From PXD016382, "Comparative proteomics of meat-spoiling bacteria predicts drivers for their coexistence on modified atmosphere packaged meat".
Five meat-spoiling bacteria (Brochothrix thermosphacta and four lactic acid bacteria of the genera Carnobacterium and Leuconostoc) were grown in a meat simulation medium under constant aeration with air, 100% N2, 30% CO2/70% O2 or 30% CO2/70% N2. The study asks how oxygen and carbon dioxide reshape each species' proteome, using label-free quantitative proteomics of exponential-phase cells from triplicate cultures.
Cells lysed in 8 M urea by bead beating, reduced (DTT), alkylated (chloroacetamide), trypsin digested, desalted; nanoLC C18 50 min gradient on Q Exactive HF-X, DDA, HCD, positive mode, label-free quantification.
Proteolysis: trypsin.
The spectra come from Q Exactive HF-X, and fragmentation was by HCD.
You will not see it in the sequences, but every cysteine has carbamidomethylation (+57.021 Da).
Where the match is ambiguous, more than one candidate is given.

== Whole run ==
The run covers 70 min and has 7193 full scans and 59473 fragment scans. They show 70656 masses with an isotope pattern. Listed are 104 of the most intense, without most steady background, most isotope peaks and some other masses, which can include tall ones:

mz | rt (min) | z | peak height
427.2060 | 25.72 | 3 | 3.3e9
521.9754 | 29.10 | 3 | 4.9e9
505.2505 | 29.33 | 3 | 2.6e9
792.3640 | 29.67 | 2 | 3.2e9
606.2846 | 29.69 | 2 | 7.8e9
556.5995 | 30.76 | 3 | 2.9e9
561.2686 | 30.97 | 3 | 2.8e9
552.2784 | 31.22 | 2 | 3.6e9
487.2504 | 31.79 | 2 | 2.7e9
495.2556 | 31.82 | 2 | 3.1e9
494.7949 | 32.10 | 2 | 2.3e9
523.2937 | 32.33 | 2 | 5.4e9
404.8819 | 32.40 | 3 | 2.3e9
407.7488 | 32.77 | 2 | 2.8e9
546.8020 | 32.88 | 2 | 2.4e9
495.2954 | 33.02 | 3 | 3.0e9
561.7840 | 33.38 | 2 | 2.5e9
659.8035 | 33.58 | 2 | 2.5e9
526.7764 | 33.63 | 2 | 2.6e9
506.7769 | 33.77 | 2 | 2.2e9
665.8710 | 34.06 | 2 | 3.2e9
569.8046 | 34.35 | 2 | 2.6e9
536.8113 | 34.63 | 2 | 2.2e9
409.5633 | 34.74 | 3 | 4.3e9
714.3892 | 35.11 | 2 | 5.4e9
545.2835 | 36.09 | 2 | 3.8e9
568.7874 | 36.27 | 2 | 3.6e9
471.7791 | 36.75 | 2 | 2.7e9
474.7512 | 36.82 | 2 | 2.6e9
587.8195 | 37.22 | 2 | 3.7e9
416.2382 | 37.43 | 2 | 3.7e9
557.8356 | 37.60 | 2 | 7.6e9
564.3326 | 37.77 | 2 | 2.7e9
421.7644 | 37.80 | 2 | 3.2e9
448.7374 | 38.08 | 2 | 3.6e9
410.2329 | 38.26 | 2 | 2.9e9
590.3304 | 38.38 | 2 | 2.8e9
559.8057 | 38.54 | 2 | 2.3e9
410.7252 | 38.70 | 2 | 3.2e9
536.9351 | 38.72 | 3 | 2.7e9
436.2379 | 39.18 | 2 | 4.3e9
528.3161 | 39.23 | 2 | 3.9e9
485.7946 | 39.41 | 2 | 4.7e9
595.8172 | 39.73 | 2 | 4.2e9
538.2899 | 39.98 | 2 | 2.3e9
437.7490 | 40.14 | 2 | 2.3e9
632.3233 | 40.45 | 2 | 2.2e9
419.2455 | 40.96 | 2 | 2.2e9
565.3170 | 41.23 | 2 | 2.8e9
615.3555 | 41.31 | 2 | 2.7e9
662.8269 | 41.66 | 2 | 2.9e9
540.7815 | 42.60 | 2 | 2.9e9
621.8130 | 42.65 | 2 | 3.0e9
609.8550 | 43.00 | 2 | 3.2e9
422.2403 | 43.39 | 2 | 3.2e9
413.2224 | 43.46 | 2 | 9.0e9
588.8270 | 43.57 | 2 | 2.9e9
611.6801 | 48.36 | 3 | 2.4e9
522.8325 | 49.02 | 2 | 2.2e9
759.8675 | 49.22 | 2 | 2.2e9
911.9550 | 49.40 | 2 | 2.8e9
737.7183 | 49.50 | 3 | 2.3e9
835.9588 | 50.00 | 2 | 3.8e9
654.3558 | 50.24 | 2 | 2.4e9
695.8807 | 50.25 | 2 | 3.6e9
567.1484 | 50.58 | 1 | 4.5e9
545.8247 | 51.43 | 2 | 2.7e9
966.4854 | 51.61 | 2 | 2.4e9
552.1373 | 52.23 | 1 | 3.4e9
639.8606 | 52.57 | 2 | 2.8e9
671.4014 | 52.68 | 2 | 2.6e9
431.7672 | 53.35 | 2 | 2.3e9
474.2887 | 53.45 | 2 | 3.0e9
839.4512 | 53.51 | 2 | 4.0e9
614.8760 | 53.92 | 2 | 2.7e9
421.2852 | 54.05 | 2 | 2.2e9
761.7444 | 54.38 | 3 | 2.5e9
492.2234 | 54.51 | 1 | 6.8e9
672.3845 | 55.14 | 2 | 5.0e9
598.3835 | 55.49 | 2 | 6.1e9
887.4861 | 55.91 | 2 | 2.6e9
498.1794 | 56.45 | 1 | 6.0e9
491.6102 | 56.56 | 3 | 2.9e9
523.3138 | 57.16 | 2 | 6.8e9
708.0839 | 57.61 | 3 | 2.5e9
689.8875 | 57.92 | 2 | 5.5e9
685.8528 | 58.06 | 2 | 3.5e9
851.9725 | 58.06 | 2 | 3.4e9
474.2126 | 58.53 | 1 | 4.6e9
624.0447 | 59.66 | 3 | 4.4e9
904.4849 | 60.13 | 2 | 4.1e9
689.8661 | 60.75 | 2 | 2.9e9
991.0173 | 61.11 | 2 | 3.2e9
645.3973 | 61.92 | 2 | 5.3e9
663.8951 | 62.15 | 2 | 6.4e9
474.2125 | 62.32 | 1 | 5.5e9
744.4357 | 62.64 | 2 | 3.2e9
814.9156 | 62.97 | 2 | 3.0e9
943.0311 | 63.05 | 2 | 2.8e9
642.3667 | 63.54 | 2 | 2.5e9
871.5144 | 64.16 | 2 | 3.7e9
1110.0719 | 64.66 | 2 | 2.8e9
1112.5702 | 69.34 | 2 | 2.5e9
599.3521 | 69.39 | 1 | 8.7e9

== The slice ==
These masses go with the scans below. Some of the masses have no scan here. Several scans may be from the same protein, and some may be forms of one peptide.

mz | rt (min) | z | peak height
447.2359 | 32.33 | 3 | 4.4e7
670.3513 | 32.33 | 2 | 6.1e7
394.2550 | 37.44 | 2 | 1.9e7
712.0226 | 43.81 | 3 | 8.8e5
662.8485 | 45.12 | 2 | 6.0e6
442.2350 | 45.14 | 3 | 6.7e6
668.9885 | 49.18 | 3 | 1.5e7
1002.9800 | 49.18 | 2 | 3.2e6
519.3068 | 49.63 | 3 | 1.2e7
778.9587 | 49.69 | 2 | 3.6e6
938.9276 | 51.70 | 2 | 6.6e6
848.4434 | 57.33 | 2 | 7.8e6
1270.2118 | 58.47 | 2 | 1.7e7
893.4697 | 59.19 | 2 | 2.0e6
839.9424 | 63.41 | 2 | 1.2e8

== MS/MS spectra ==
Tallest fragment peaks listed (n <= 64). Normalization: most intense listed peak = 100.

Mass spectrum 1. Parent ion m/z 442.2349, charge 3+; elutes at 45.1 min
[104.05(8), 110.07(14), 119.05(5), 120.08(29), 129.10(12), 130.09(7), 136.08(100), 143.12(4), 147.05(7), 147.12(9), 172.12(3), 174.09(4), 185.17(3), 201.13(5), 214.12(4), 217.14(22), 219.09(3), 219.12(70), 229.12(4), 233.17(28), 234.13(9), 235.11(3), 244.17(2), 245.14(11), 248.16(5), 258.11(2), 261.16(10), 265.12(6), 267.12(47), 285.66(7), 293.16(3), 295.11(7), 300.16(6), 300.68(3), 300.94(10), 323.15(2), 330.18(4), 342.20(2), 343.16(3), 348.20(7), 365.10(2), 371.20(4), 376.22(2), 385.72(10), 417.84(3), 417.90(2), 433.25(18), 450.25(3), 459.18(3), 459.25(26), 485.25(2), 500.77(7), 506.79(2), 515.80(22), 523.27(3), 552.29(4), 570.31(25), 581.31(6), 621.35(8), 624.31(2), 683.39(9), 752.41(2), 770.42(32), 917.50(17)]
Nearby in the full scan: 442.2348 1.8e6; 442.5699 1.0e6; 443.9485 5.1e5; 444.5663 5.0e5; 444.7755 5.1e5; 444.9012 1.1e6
Possible peptides:
1. YMLFSLHGQTK (99%)
From: Capsular biosynthesis protein (CKN69_01935, A0A7Z8G6P2)
Labelled peaks:
[104.05(8) M immonium, 110.07(14) H immonium, 119.05(5) ?, 120.08(29) F immonium, 129.10(12) y1-H2O, 130.09(7) y1-NH3, 136.08(100) Y immonium, 143.12(4) ?, 147.05(7) ?, 147.12(9) y1, 172.12(3) ?, 174.09(4) ?, 185.17(3) ?, 201.13(5) int(SL), 214.12(4) ?, 217.14(22) int(ML-CO), 219.09(3) ?, 219.12(70) ?, 229.12(4) ?, 233.17(28) int(LF-CO), 234.13(9) ?, 235.11(3) int(FS), 244.17(2) ?, 245.14(11) int(ML), 248.16(5) y2, 258.11(2) ?, 261.16(10) int(LF), 265.12(6) ?, 267.12(47) a2, 285.66(7) y5++, 293.16(3) ?, 295.11(7) b2, 300.16(6) ?, 300.68(3) ?, 300.94(10) ?, 323.15(2) int(HGQ), 330.18(4) int(LFS-H2O), 342.20(2) y6++, 343.16(3) ?, 348.20(7) int(LFS), 365.10(2) ?, 371.20(4) ?, 376.22(2) y3, 385.72(10) y7++, 417.84(3) ?, 417.90(2) ?, 433.25(18) y4, 450.25(3) y8-H2O++, 459.18(3) ?, 459.25(26) y8++, 485.25(2) int(FSLH), 500.77(7) ?, 506.79(2) y9-H2O++, 515.80(22) y9++, 523.27(3) ?, 552.29(4) y5-H2O, 570.31(25) y5, 581.31(6) y10++, 621.35(8) ?, 624.31(2) ?, 683.39(9) y6, 752.41(2) y7-H2O, 770.42(32) y7, 917.50(17) y8]

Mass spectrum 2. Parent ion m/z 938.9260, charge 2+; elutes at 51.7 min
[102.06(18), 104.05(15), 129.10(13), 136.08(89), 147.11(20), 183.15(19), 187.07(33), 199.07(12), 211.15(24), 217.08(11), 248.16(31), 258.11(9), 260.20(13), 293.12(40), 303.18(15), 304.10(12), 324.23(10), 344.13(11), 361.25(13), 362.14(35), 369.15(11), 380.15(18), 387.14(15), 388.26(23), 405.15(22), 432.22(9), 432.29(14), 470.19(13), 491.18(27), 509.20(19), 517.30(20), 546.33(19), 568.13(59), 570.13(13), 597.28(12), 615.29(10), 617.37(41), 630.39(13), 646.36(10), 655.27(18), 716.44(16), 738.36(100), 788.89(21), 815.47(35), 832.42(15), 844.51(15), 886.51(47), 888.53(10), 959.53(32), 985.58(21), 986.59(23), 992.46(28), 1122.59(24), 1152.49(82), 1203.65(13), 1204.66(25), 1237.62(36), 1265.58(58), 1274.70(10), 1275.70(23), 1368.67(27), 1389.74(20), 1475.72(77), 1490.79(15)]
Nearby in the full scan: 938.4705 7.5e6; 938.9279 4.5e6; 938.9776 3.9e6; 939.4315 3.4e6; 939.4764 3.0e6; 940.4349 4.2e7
Possible peptides:
1. ESYEMDYDQVANAITK (90%)
From: Capsular biosynthesis protein (CKN69_01935, A0A7Z8G6P2)
Labelled peaks:
[102.06(18) a1, 104.05(15) M immonium, 129.10(13) y1-H2O, 136.08(89) Y immonium, 147.11(20) y1, 183.15(19) ?, 187.07(33) ?, 199.07(12) b2-H2O, 211.15(24) ?, 217.08(11) b2, 248.16(31) y2, 258.11(9) ?, 260.20(13) ?, 293.12(40) ?, 303.18(15) ?, 304.10(12) ?, 324.23(10) ?, 344.13(11) ?, 361.25(13) y3, 362.14(35) b3-H2O, 369.15(11) ?, 380.15(18) b3, 387.14(15) ?, 388.26(23) ?, 405.15(22) ?, 432.22(9) ?, 432.29(14) y4, 470.19(13) ?, 491.18(27) b4-H2O, 509.20(19) b4, 517.30(20) ?, 546.33(19) y5, 568.13(59) ?, 570.13(13) ?, 597.28(12) ?, 615.29(10) ?, 617.37(41) y6, 630.39(13) ?, 646.36(10) ?, 655.27(18) ?, 716.44(16) y7, 738.36(100) ?, 788.89(21) ?, 815.47(35) ?, 832.42(15) ?, 844.51(15) y8, 886.51(47) ?, 888.53(10) ?, 959.53(32) y9, 985.58(21) ?, 986.59(23) ?, 992.46(28) ?, 1122.59(24) y10, 1152.49(82) ?, 1203.65(13) ?, 1204.66(25) ?, 1237.62(36) y11, 1265.58(58) ?, 1274.70(10) ?, 1275.70(23) ?, 1368.67(27) y12, 1389.74(20) ?, 1475.72(77) ?, 1490.79(15) ?]

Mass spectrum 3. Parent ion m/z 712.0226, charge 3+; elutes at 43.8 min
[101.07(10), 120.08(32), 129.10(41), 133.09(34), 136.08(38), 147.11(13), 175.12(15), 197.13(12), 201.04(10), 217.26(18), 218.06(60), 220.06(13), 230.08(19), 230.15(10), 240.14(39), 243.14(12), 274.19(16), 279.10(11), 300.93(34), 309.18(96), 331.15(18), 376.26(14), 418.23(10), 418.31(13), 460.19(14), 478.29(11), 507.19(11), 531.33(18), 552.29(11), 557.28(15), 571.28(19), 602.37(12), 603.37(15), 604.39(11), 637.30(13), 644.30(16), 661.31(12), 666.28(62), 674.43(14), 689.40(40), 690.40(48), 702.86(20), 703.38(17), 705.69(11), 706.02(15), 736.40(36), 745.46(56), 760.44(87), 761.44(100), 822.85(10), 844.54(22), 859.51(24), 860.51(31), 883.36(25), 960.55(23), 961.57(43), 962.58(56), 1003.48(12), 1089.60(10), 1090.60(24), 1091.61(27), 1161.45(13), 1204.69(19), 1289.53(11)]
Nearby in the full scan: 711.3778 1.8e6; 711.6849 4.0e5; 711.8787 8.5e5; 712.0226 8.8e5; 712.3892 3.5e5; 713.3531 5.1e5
Possible peptides:
1. KESYEMDYDQVANAITKK isolated at M+1 (99%)
From: Capsular biosynthesis protein (CKN69_01935, A0A7Z8G6P2)
Labelled peaks:
[101.07(10) Q immonium, 120.08(32) ?, 129.10(41) y1-H2O, 133.09(34) ?, 136.08(38) Y immonium, 147.11(13) y1, 175.12(15) ?, 197.13(12) ?, 201.04(10) ?, 217.26(18) ?, 218.06(60) ?, 220.06(13) ?, 230.08(19) ?, 230.15(10) a2, 240.14(39) b2-H2O, 243.14(12) ?, 274.19(16) ?, 279.10(11) ?, 300.93(34) ?, 309.18(96) ?, 331.15(18) ?, 376.26(14) y3, 418.23(10) ?, 418.31(13) ?, 460.19(14) ?, 478.29(11) y9-NH3++, 507.19(11) ?, 531.33(18) ?, 552.29(11) ?, 557.28(15) ?, 571.28(19) ?, 602.37(12) ?, 603.37(15) ?, 604.39(11) ?, 637.30(13) b5, 644.30(16) ?, 661.31(12) ?, 666.28(62) ?, 674.43(14) y6, 689.40(40) ?, 690.40(48) ?, 702.86(20) ?, 703.38(17) ?, 705.69(11) ?, 706.02(15) prec-NH3+++, 736.40(36) ?, 745.46(56) y7, 760.44(87) ?, 761.44(100) ?, 822.85(10) b14++, 844.54(22) y8, 859.51(24) ?, 860.51(31) ?, 883.36(25) b7, 960.55(23) ?, 961.57(43) ?, 962.58(56) ?, 1003.48(12) ?, 1089.60(10) ?, 1090.60(24) ?, 1091.61(27) ?, 1161.45(13) b9, 1204.69(19) ?, 1289.53(11) b10]

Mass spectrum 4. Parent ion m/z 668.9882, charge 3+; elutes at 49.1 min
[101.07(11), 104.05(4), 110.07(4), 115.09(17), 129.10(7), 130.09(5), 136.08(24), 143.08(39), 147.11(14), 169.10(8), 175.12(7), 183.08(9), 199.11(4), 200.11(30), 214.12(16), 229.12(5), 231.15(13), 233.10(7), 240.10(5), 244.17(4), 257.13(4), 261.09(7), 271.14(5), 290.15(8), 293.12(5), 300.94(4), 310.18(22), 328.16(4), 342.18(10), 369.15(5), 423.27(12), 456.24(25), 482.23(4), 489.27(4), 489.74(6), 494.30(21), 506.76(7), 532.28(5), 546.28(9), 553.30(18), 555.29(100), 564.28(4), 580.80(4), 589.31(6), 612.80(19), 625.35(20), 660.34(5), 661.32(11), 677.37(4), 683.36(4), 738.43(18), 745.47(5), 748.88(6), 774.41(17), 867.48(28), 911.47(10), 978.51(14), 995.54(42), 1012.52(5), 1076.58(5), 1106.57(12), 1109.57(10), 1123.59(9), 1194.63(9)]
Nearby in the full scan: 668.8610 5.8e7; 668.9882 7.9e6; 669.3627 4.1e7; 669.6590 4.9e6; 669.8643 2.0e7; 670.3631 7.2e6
Possible peptides:
1. ESYEMDYDQVANAITKK (90%)
From: Capsular biosynthesis protein (CKN69_01935, A0A7Z8G6P2)
Labelled peaks:
[101.07(11) ?, 104.05(4) M immonium, 110.07(4) ?, 115.09(17) ?, 129.10(7) ?, 130.09(5) y1-NH3, 136.08(24) Y immonium, 143.08(39) ?, 147.11(14) y1, 169.10(8) ?, 175.12(7) ?, 183.08(9) ?, 199.11(4) ?, 200.11(30) ?, 214.12(16) ?, 229.12(5) ?, 231.15(13) ?, 233.10(7) ?, 240.10(5) ?, 244.17(4) ?, 257.13(4) ?, 261.09(7) ?, 271.14(5) ?, 290.15(8) ?, 293.12(5) ?, 300.94(4) ?, 310.18(22) ?, 328.16(4) ?, 342.18(10) ?, 369.15(5) ?, 423.27(12) ?, 456.24(25) ?, 482.23(4) ?, 489.27(4) ?, 489.74(6) ?, 494.30(21) ?, 506.76(7) ?, 532.28(5) ?, 546.28(9) ?, 553.30(18) ?, 555.29(100) ?, 564.28(4) ?, 580.80(4) ?, 589.31(6) ?, 612.80(19) ?, 625.35(20) ?, 660.34(5) ?, 661.32(11) ?, 677.37(4) ?, 683.36(4) y12++, 738.43(18) ?, 745.47(5) y7, 748.88(6) y13++, 774.41(17) ?, 867.48(28) ?, 911.47(10) ?, 978.51(14) ?, 995.54(42) ?, 1012.52(5) ?, 1076.58(5) ?, 1106.57(12) ?, 1109.57(10) ?, 1123.59(9) ?, 1194.63(9) ?]

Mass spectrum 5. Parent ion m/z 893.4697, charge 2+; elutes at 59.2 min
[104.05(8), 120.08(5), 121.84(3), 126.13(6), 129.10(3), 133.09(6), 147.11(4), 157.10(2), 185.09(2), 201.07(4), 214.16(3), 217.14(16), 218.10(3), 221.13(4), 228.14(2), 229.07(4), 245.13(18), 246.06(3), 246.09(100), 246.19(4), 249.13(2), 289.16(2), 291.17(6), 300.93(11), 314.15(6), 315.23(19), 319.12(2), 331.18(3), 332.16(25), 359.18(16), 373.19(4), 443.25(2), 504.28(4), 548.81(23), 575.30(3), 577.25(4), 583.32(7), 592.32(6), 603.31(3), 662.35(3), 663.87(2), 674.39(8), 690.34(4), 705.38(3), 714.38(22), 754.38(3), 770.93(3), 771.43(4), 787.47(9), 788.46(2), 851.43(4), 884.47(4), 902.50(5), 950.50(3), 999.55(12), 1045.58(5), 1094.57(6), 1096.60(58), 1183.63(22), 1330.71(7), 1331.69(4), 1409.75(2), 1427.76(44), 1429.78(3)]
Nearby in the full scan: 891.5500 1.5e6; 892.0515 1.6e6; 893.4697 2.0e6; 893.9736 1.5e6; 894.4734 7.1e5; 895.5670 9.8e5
Possible peptides:
1. MNIPFSPPDIGIEEVK (99%)
From: Capsular biosynthesis protein (CKN69_01935, A0A7Z8G6P2)
Labelled peaks:
[104.05(8) M immonium, 120.08(5) F immonium, 121.84(3) ?, 126.13(6) ?, 129.10(3) y1-H2O, 133.09(6) ?, 147.11(4) y1, 157.10(2) int(SP-CO), 185.09(2) int(SP), 201.07(4) ?, 214.16(3) ?, 217.14(16) int(PF-CO), 218.10(3) a2, 221.13(4) ?, 228.14(2) int(NI), 229.07(4) b2-NH3, 245.13(18) int(PF), 246.06(3) ?, 246.09(100) b2, 246.19(4) y2, 249.13(2) ?, 289.16(2) ?, 291.17(6) ?, 300.93(11) ?, 314.15(6) int(PFS-H2O), 315.23(19) ?, 319.12(2) ?, 331.18(3) a3, 332.16(25) int(PFS), 359.18(16) b3, 373.19(4) ?, 443.25(2) ?, 504.28(4) y4, 548.81(23) y10++, 575.30(3) ?, 577.25(4) ?, 583.32(7) y11-H2O++, 592.32(6) y11++, 603.31(3) b5, 662.35(3) a6, 663.87(2) ?, 674.39(8) y6, 690.34(4) b6, 705.38(3) y13-H2O++, 714.38(22) y13++, 754.38(3) ?, 770.93(3) y14++, 771.43(4) y14++ iso1, 787.47(9) y7, 788.46(2) ?, 851.43(4) ?, 884.47(4) prec-H2O++, 902.50(5) y8, 950.50(3) ?, 999.55(12) y9, 1045.58(5) ?, 1094.57(6) ?, 1096.60(58) y10, 1183.63(22) y11, 1330.71(7) y12, 1331.69(4) ?, 1409.75(2) y13-H2O, 1427.76(44) y13, 1429.78(3) ?]

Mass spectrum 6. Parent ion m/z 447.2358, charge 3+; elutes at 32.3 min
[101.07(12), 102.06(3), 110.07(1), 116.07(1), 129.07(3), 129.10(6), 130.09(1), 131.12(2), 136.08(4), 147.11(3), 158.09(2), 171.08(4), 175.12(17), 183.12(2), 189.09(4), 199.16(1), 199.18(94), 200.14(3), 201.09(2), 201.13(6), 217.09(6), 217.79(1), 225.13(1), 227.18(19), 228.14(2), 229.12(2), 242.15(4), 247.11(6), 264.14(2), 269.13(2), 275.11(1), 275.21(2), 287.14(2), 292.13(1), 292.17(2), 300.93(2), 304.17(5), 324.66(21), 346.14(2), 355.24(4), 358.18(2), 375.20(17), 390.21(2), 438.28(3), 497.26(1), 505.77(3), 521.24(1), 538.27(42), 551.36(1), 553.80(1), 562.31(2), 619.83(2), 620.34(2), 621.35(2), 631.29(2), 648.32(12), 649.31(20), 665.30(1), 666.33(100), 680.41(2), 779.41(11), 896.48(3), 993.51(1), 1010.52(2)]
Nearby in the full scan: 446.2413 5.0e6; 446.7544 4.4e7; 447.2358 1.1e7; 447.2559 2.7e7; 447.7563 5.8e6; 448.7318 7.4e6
Possible peptides:
1. TDLNSEEIYKK (90%)
From: Capsular biosynthesis protein (CKN69_01935, A0A7Z8G6P2)
Labelled peaks:
[101.07(12) ?, 102.06(3) E immonium, 110.07(1) ?, 116.07(1) ?, 129.07(3) ?, 129.10(6) y1-H2O, 130.09(1) y1-NH3, 131.12(2) ?, 136.08(4) Y immonium, 147.11(3) y1, 158.09(2) ?, 171.08(4) ?, 175.12(17) ?, 183.12(2) ?, 189.09(4) a2, 199.16(1) ?, 199.18(94) ?, 200.14(3) ?, 201.09(2) ?, 201.13(6) ?, 217.09(6) b2, 217.79(1) ?, 225.13(1) ?, 227.18(19) ?, 228.14(2) ?, 229.12(2) ?, 242.15(4) ?, 247.11(6) ?, 264.14(2) ?, 269.13(2) ?, 275.11(1) ?, 275.21(2) y2, 287.14(2) ?, 292.13(1) ?, 292.17(2) ?, 300.93(2) ?, 304.17(5) ?, 324.66(21) ?, 346.14(2) ?, 355.24(4) ?, 358.18(2) ?, 375.20(17) ?, 390.21(2) ?, 438.28(3) y3, 497.26(1) ?, 505.77(3) y8++, 521.24(1) ?, 538.27(42) ?, 551.36(1) y4, 553.80(1) y9-NH3++, 562.31(2) y9++, 619.83(2) y10++, 620.34(2) ?, 621.35(2) ?, 631.29(2) ?, 648.32(12) ?, 649.31(20) ?, 665.30(1) ?, 666.33(100) ?, 680.41(2) y5, 779.41(11) ?, 896.48(3) y7, 993.51(1) y8-NH3, 1010.52(2) ?]
Likely also present: LIQYAER/2 at m/z 446.76, with y1 175.12, b2 227.18, y2 304.17, b3 355.24, y3 375.20, y4 538.27, y5 666.33, y6 779.41

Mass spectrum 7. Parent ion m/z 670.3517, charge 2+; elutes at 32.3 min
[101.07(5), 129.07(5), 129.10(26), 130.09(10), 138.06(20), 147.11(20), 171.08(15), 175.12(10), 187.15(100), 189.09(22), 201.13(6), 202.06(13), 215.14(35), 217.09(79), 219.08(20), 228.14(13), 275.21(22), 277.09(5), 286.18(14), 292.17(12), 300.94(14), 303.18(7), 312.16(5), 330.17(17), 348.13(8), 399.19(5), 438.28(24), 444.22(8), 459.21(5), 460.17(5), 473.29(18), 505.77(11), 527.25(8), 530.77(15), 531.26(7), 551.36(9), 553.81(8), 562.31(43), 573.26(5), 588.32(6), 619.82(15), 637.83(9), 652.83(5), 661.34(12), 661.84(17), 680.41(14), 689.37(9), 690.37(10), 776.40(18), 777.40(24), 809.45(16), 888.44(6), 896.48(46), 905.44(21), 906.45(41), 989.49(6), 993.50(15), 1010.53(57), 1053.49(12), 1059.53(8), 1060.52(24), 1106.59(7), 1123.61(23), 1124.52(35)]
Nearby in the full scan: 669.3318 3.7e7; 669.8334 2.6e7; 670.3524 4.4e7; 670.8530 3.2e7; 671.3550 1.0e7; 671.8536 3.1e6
Same neutral mass as scan 6, in a different charge state and at about the same time. Shared peaks include that scan's y2, y3, y4, y5, y7, y8++, y9++ and y10++.
Possible peptides:
1. TDLNSEEIYKK (99%)
From: Capsular biosynthesis protein (CKN69_01935, A0A7Z8G6P2)
Labelled peaks:
[101.07(5) ?, 129.07(5) ?, 129.10(26) y1-H2O, 130.09(10) y1-NH3, 138.06(20) ?, 147.11(20) y1, 171.08(15) ?, 175.12(10) ?, 187.15(100) ?, 189.09(22) a2, 201.13(6) ?, 202.06(13) ?, 215.14(35) ?, 217.09(79) b2, 219.08(20) ?, 228.14(13) int(LN), 275.21(22) y2, 277.09(5) ?, 286.18(14) ?, 292.17(12) int(YK), 300.94(14) ?, 303.18(7) ?, 312.16(5) b3-H2O, 330.17(17) b3, 348.13(8) ?, 399.19(5) ?, 438.28(24) y3, 444.22(8) b4, 459.21(5) int(SEEI), 460.17(5) int(NSEE), 473.29(18) ?, 505.77(11) y8++, 527.25(8) ?, 530.77(15) ?, 531.26(7) ?, 551.36(9) y4, 553.81(8) ?, 562.31(43) y9++, 573.26(5) ?, 588.32(6) ?, 619.82(15) y10++, 637.83(9) ?, 652.83(5) ?, 661.34(12) prec-H2O++, 661.84(17) prec-NH3++, 680.41(14) y5, 689.37(9) ?, 690.37(10) ?, 776.40(18) ?, 777.40(24) ?, 809.45(16) y6, 888.44(6) ?, 896.48(46) y7, 905.44(21) ?, 906.45(41) ?, 989.49(6) ?, 993.50(15) y8-NH3, 1010.53(57) y8, 1053.49(12) ?, 1059.53(8) ?, 1060.52(24) ?, 1106.59(7) y9-NH3, 1123.61(23) y9, 1124.52(35) ?]
Likely also present: TIAM(ox)ESTDGLQR/2 at m/z 669.33, with y1 175.12, b2 215.14, b3 286.18, y2 303.18, y4 473.29, y5 588.32, y6 689.37, y7 776.40, y8 905.44

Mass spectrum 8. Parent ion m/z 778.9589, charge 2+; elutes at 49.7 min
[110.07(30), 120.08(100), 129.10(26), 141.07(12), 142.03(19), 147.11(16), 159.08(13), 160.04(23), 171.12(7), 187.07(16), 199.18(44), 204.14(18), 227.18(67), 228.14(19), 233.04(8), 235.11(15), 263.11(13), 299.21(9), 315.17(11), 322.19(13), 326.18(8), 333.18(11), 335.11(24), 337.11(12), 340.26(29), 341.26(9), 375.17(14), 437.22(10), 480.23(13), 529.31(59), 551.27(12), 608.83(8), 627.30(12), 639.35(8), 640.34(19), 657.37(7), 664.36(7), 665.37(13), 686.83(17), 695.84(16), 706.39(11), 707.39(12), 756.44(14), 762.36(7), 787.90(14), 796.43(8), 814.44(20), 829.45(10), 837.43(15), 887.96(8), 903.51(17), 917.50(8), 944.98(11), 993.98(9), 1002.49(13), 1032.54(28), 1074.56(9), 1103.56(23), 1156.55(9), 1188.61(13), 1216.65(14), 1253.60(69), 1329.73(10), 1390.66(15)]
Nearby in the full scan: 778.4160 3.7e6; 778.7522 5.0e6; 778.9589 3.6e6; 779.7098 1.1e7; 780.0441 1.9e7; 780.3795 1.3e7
Possible peptides:
1. IIIIADSAHSFGAIK isolated at M+1 (80%)
2. other (20%)
From: Capsular biosynthesis protein (CKN69_01935, A0A7Z8G6P2), if the peptide is right
Labelled peaks:
[110.07(30) H immonium, 120.08(100) F immonium, 129.10(26) y1-H2O, 141.07(12) ?, 142.03(19) ?, 147.11(16) y1, 159.08(13) ?, 160.04(23) ?, 171.12(7) ?, 187.07(16) ?, 199.18(44) a2, 204.14(18) ?, 227.18(67) b2, 228.14(19) ?, 233.04(8) ?, 235.11(15) ?, 263.11(13) ?, 299.21(9) ?, 315.17(11) ?, 322.19(13) ?, 326.18(8) ?, 333.18(11) ?, 335.11(24) ?, 337.11(12) ?, 340.26(29) b3, 341.26(9) ?, 375.17(14) ?, 437.22(10) ?, 480.23(13) ?, 529.31(59) ?, 551.27(12) ?, 608.83(8) y12++, 627.30(12) ?, 639.35(8) ?, 640.34(19) ?, 657.37(7) ?, 664.36(7) ?, 665.37(13) y13++, 686.83(17) ?, 695.84(16) ?, 706.39(11) ?, 707.39(12) ?, 756.44(14) ?, 762.36(7) ?, 787.90(14) ?, 796.43(8) ?, 814.44(20) ?, 829.45(10) ?, 837.43(15) ?, 887.96(8) ?, 903.51(17) ?, 917.50(8) y9, 944.98(11) ?, 993.98(9) ?, 1002.49(13) ?, 1032.54(28) ?, 1074.56(9) ?, 1103.56(23) y11, 1156.55(9) ?, 1188.61(13) ?, 1216.65(14) y12, 1253.60(69) ?, 1329.73(10) y13, 1390.66(15) ?]

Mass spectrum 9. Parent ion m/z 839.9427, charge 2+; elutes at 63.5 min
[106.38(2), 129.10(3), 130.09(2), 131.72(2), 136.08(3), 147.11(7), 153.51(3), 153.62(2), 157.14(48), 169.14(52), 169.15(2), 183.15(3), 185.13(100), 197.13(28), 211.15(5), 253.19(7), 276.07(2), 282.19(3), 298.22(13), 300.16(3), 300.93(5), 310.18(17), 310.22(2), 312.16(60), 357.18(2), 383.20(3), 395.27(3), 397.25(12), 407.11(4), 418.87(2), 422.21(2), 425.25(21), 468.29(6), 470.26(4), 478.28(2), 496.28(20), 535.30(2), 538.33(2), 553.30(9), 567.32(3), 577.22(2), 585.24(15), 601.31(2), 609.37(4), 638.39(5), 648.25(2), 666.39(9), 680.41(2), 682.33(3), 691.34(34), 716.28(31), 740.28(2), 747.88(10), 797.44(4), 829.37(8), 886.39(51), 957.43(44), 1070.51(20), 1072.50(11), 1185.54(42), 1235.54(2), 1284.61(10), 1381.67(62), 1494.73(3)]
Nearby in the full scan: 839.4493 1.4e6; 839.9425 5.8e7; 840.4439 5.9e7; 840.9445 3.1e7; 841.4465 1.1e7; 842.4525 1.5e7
Possible peptides:
1. AIIPVDLAGIMCDYK (99%)
From: Capsular biosynthesis protein (CKN69_01935, A0A7Z8G6P2)
Labelled peaks:
[106.38(2) ?, 129.10(3) y1-H2O, 130.09(2) y1-NH3, 131.72(2) ?, 136.08(3) Y immonium, 147.11(7) y1, 153.51(3) ?, 153.62(2) ?, 157.14(48) a2, 169.14(52) int(PV-CO), 169.15(2) ?, 183.15(3) int(IP-CO), 185.13(100) b2, 197.13(28) int(PV), 211.15(5) int(IP), 253.19(7) ?, 276.07(2) int(CD), 282.19(3) ?, 298.22(13) b3, 300.16(3) int(DLA), 300.93(5) ?, 310.18(17) y2, 310.22(2) int(IPV), 312.16(60) int(PVD), 357.18(2) int(DLAG), 383.20(3) ?, 395.27(3) b4, 397.25(12) ?, 407.11(4) int(MCD), 418.87(2) ?, 422.21(2) ?, 425.25(21) ?, 468.29(6) ?, 470.26(4) ?, 478.28(2) ?, 496.28(20) int(PVDLA), 535.30(2) ?, 538.33(2) ?, 553.30(9) int(PVDLAG), 567.32(3) ?, 577.22(2) ?, 585.24(15) y4, 601.31(2) ?, 609.37(4) b6, 638.39(5) ?, 648.25(2) ?, 666.39(9) ?, 680.41(2) ?, 682.33(3) y12-H2O++, 691.34(34) y12++, 716.28(31) y5, 740.28(2) ?, 747.88(10) y13++, 797.44(4) ?, 829.37(8) y6, 886.39(51) y7, 957.43(44) y8, 1070.51(20) y9, 1072.50(11) ?, 1185.54(42) y10, 1235.54(2) ?, 1284.61(10) y11, 1381.67(62) y12, 1494.73(3) ?]

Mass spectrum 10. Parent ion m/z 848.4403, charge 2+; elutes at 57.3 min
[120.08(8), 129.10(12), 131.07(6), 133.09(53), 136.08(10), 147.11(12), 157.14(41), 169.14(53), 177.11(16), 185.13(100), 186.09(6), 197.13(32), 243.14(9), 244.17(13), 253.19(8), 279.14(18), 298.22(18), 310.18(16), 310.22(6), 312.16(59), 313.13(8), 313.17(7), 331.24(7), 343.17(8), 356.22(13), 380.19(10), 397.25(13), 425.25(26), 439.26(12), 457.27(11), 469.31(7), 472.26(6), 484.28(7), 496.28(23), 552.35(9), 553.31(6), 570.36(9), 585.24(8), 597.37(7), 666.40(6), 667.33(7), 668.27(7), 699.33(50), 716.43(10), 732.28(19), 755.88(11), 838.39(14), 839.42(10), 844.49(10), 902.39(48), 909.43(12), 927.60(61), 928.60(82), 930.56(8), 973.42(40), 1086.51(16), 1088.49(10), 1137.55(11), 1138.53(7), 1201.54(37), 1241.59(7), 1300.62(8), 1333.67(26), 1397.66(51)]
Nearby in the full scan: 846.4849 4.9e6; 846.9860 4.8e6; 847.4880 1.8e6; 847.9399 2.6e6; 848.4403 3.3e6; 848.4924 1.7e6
Possible peptides:
1. AIIPVDLAGIM(ox)CDYK isolated at M+1 (99%)
From: Capsular biosynthesis protein (CKN69_01935, A0A7Z8G6P2)
Labelled peaks:
[120.08(8) ?, 129.10(12) y1-H2O, 131.07(6) ?, 133.09(53) ?, 136.08(10) Y immonium, 147.11(12) y1, 157.14(41) a2, 169.14(53) ?, 177.11(16) ?, 185.13(100) b2, 186.09(6) ?, 197.13(32) ?, 243.14(9) ?, 244.17(13) ?, 253.19(8) ?, 279.14(18) ?, 298.22(18) b3, 310.18(16) y2, 310.22(6) int(IPV), 312.16(59) int(PVD), 313.13(8) ?, 313.17(7) ?, 331.24(7) ?, 343.17(8) ?, 356.22(13) ?, 380.19(10) ?, 397.25(13) ?, 425.25(26) int(IPVD), 439.26(12) ?, 457.27(11) ?, 469.31(7) ?, 472.26(6) ?, 484.28(7) ?, 496.28(23) int(PVDLA), 552.35(9) ?, 553.31(6) int(PVDLAG), 570.36(9) ?, 585.24(8) y4, 597.37(7) ?, 666.40(6) ?, 667.33(7) y12-CH4SO++, 668.27(7) ?, 699.33(50) y12++, 716.43(10) ?, 732.28(19) y5, 755.88(11) y13++, 838.39(14) y7-CH4SO, 839.42(10) prec-NH3++, 844.49(10) ?, 902.39(48) y7, 909.43(12) y8-CH4SO, 927.60(61) ?, 928.60(82) ?, 930.56(8) ?, 973.42(40) y8, 1086.51(16) y9, 1088.49(10) ?, 1137.55(11) y10-CH4SO, 1138.53(7) ?, 1201.54(37) y10, 1241.59(7) ?, 1300.62(8) y11, 1333.67(26) y12-CH4SO, 1397.66(51) y12]

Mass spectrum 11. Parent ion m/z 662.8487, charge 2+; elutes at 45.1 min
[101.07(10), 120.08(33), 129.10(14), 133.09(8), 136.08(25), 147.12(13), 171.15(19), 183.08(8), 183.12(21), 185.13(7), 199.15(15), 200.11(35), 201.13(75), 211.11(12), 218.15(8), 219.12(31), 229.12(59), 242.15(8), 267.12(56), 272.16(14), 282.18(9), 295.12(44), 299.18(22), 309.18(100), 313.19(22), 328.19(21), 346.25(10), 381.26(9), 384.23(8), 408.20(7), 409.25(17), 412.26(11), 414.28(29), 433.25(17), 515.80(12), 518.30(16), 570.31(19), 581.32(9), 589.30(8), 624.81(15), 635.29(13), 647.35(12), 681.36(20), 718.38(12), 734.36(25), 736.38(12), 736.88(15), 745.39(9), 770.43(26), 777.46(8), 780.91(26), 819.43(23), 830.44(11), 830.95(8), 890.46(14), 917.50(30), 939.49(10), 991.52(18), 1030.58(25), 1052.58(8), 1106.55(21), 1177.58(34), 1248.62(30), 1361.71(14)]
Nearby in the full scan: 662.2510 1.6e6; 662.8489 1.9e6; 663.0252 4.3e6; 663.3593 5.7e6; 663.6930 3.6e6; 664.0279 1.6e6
The same neutral mass as scan 1, at another charge and at about the same time. Shared peaks include that scan's b2, y1, y4, y5, y7, y8, y9++ and y10++.
Possible peptides:
1. YMLFSLHGQTK (99%)
From: Capsular biosynthesis protein (CKN69_01935, A0A7Z8G6P2)
Labelled peaks:
[101.07(10) Q immonium, 120.08(33) F immonium, 129.10(14) y1-H2O, 133.09(8) ?, 136.08(25) Y immonium, 147.12(13) y1, 171.15(19) ?, 183.08(8) ?, 183.12(21) ?, 185.13(7) ?, 199.15(15) ?, 200.11(35) ?, 201.13(75) ?, 211.11(12) ?, 218.15(8) ?, 219.12(31) ?, 229.12(59) ?, 242.15(8) ?, 267.12(56) a2, 272.16(14) ?, 282.18(9) ?, 295.12(44) b2, 299.18(22) ?, 309.18(100) ?, 313.19(22) ?, 328.19(21) ?, 346.25(10) ?, 381.26(9) ?, 384.23(8) ?, 408.20(7) b3, 409.25(17) ?, 412.26(11) ?, 414.28(29) ?, 433.25(17) y4, 515.80(12) y9++, 518.30(16) ?, 570.31(19) y5, 581.32(9) y10++, 589.30(8) ?, 624.81(15) ?, 635.29(13) ?, 647.35(12) ?, 681.36(20) ?, 718.38(12) ?, 734.36(25) ?, 736.38(12) ?, 736.88(15) ?, 745.39(9) ?, 770.43(26) y7, 777.46(8) ?, 780.91(26) ?, 819.43(23) ?, 830.44(11) ?, 830.95(8) ?, 890.46(14) ?, 917.50(30) y8, 939.49(10) ?, 991.52(18) ?, 1030.58(25) y9, 1052.58(8) ?, 1106.55(21) ?, 1177.58(34) ?, 1248.62(30) ?, 1361.71(14) ?]

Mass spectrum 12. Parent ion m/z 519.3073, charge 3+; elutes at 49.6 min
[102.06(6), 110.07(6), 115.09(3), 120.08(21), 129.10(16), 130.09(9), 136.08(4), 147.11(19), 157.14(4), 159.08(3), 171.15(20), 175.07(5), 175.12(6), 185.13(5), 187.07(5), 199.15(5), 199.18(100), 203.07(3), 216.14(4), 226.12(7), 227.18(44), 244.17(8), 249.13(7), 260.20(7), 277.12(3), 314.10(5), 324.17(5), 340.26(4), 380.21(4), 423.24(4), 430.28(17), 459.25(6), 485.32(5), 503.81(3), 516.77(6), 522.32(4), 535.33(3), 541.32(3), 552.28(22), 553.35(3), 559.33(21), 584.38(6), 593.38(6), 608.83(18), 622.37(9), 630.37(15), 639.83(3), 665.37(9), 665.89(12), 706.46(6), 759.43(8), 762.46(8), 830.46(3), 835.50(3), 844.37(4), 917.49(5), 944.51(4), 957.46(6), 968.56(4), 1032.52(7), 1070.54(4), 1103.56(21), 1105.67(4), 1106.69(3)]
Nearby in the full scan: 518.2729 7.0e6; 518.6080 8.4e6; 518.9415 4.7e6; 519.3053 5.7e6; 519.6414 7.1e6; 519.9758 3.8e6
Possible peptides:
1. IIIIADSAHSFGAIK (99%)
From: Capsular biosynthesis protein (CKN69_01935, A0A7Z8G6P2)
Labelled peaks:
[102.06(6) ?, 110.07(6) H immonium, 115.09(3) ?, 120.08(21) F immonium, 129.10(16) y1-H2O, 130.09(9) y1-NH3, 136.08(4) ?, 147.11(19) y1, 157.14(4) int(IA-CO), 159.08(3) int(SA), 171.15(20) ?, 175.07(5) int(DS-CO), 175.12(6) ?, 185.13(5) int(IA), 187.07(5) int(AD), 199.15(5) ?, 199.18(100) a2, 203.07(3) int(DS), 216.14(4) ?, 226.12(7) ?, 227.18(44) b2, 244.17(8) ?, 249.13(7) ?, 260.20(7) y2, 277.12(3) ?, 314.10(5) ?, 324.17(5) ?, 340.26(4) b3, 380.21(4) y7++, 423.24(4) ?, 430.28(17) ?, 459.25(6) y9++, 485.32(5) ?, 503.81(3) ?, 516.77(6) y10++, 522.32(4) ?, 535.33(3) y5, 541.32(3) ?, 552.28(22) y11++, 553.35(3) ?, 559.33(21) ?, 584.38(6) ?, 593.38(6) ?, 608.83(18) y12++, 622.37(9) y6, 630.37(15) ?, 639.83(3) ?, 665.37(9) y13++, 665.89(12) ?, 706.46(6) ?, 759.43(8) y7, 762.46(8) ?, 830.46(3) y8, 835.50(3) ?, 844.37(4) ?, 917.49(5) y9, 944.51(4) ?, 957.46(6) ?, 968.56(4) ?, 1032.52(7) y10, 1070.54(4) ?, 1103.56(21) y11, 1105.67(4) ?, 1106.69(3) ?]
Likely also present: SKLGVVVVSHVPQIAEGVVR/4 at m/z 519.07, with y1 175.12, b2 216.14, y4 430.28, b5 485.32, y5 559.33, b6 584.38, y6 630.37, y9 968.56

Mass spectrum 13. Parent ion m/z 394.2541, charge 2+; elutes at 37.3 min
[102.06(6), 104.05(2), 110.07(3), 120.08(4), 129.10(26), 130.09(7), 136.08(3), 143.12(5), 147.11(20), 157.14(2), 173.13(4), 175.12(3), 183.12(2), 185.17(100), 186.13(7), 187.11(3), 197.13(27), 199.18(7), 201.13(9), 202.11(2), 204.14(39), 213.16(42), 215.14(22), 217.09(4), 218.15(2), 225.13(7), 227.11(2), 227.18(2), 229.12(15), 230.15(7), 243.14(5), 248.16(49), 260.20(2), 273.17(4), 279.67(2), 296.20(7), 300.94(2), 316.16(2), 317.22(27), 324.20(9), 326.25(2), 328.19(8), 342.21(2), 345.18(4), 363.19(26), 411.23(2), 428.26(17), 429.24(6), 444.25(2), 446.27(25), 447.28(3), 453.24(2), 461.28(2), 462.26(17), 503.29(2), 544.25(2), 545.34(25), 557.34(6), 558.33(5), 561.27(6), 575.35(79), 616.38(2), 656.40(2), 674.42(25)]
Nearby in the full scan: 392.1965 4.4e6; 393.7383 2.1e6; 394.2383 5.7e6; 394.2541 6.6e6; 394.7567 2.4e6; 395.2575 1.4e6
Possible peptides:
1. IVLVDTK (98%)
From: Capsular biosynthesis protein (CKN69_01935, A0A7Z8G6P2)
Labelled peaks:
[102.06(6) ?, 104.05(2) ?, 110.07(3) ?, 120.08(4) ?, 129.10(26) y1-H2O, 130.09(7) y1-NH3, 136.08(3) ?, 143.12(5) ?, 147.11(20) y1, 157.14(2) ?, 173.13(4) ?, 175.12(3) ?, 183.12(2) ?, 185.17(100) a2, 186.13(7) ?, 187.11(3) ?, 197.13(27) ?, 199.18(7) ?, 201.13(9) ?, 202.11(2) ?, 204.14(39) ?, 213.16(42) b2, 215.14(22) ?, 217.09(4) int(DT), 218.15(2) ?, 225.13(7) ?, 227.11(2) ?, 227.18(2) ?, 229.12(15) ?, 230.15(7) y2-H2O, 243.14(5) ?, 248.16(49) y2, 260.20(2) ?, 273.17(4) ?, 279.67(2) ?, 296.20(7) ?, 300.94(2) ?, 316.16(2) int(VDT), 317.22(27) ?, 324.20(9) ?, 326.25(2) b3, 328.19(8) int(LVD), 342.21(2) ?, 345.18(4) y3-H2O, 363.19(26) y3, 411.23(2) ?, 428.26(17) ?, 429.24(6) int(LVDT), 444.25(2) y4-H2O, 446.27(25) ?, 447.28(3) ?, 453.24(2) ?, 461.28(2) ?, 462.26(17) y4, 503.29(2) ?, 544.25(2) ?, 545.34(25) ?, 557.34(6) y5-H2O, 558.33(5) ?, 561.27(6) ?, 575.35(79) y5, 616.38(2) ?, 656.40(2) ?, 674.42(25) y6]

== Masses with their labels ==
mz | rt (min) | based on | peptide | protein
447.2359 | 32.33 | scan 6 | TDLNSEEIYKK | Capsular biosynthesis protein (A0A7Z8G6P2)
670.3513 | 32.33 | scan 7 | TDLNSEEIYKK | Capsular biosynthesis protein (A0A7Z8G6P2)
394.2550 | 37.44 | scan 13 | IVLVDTK | Capsular biosynthesis protein (A0A7Z8G6P2)
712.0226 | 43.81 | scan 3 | KESYEMDYDQVANAITKK isolated at M+1 | Capsular biosynthesis protein (A0A7Z8G6P2)
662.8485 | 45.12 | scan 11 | YMLFSLHGQTK | Capsular biosynthesis protein (A0A7Z8G6P2)
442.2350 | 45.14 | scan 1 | YMLFSLHGQTK | Capsular biosynthesis protein (A0A7Z8G6P2)
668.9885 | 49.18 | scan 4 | ESYEMDYDQVANAITKK | Capsular biosynthesis protein (A0A7Z8G6P2)
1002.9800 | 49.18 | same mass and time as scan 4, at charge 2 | ESYEMDYDQVANAITKK | Capsular biosynthesis protein (A0A7Z8G6P2)
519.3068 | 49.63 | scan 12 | IIIIADSAHSFGAIK | Capsular biosynthesis protein (A0A7Z8G6P2)
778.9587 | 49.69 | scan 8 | IIIIADSAHSFGAIK isolated at M+1 (uncertain) | Capsular biosynthesis protein (A0A7Z8G6P2), if the peptide is right
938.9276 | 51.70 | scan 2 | ESYEMDYDQVANAITK | Capsular biosynthesis protein (A0A7Z8G6P2)
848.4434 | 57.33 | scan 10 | AIIPVDLAGIM(ox)CDYK isolated at M+1 | Capsular biosynthesis protein (A0A7Z8G6P2)
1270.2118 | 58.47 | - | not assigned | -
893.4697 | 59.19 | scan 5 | MNIPFSPPDIGIEEVK | Capsular biosynthesis protein (A0A7Z8G6P2)
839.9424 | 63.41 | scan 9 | AIIPVDLAGIMCDYK | Capsular biosynthesis protein (A0A7Z8G6P2)

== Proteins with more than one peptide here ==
- Scans 1, 2, 3, 4, 5, 6, 7, 9, 10, 11, 12 and 13: 9 peptides of Capsular biosynthesis protein (CKN69_01935, A0A7Z8G6P2). These scans cover residues 1-16, 95-119, 122-136, 162-176 and 212-233 of its 397 residues. Scan 8 may belong here too.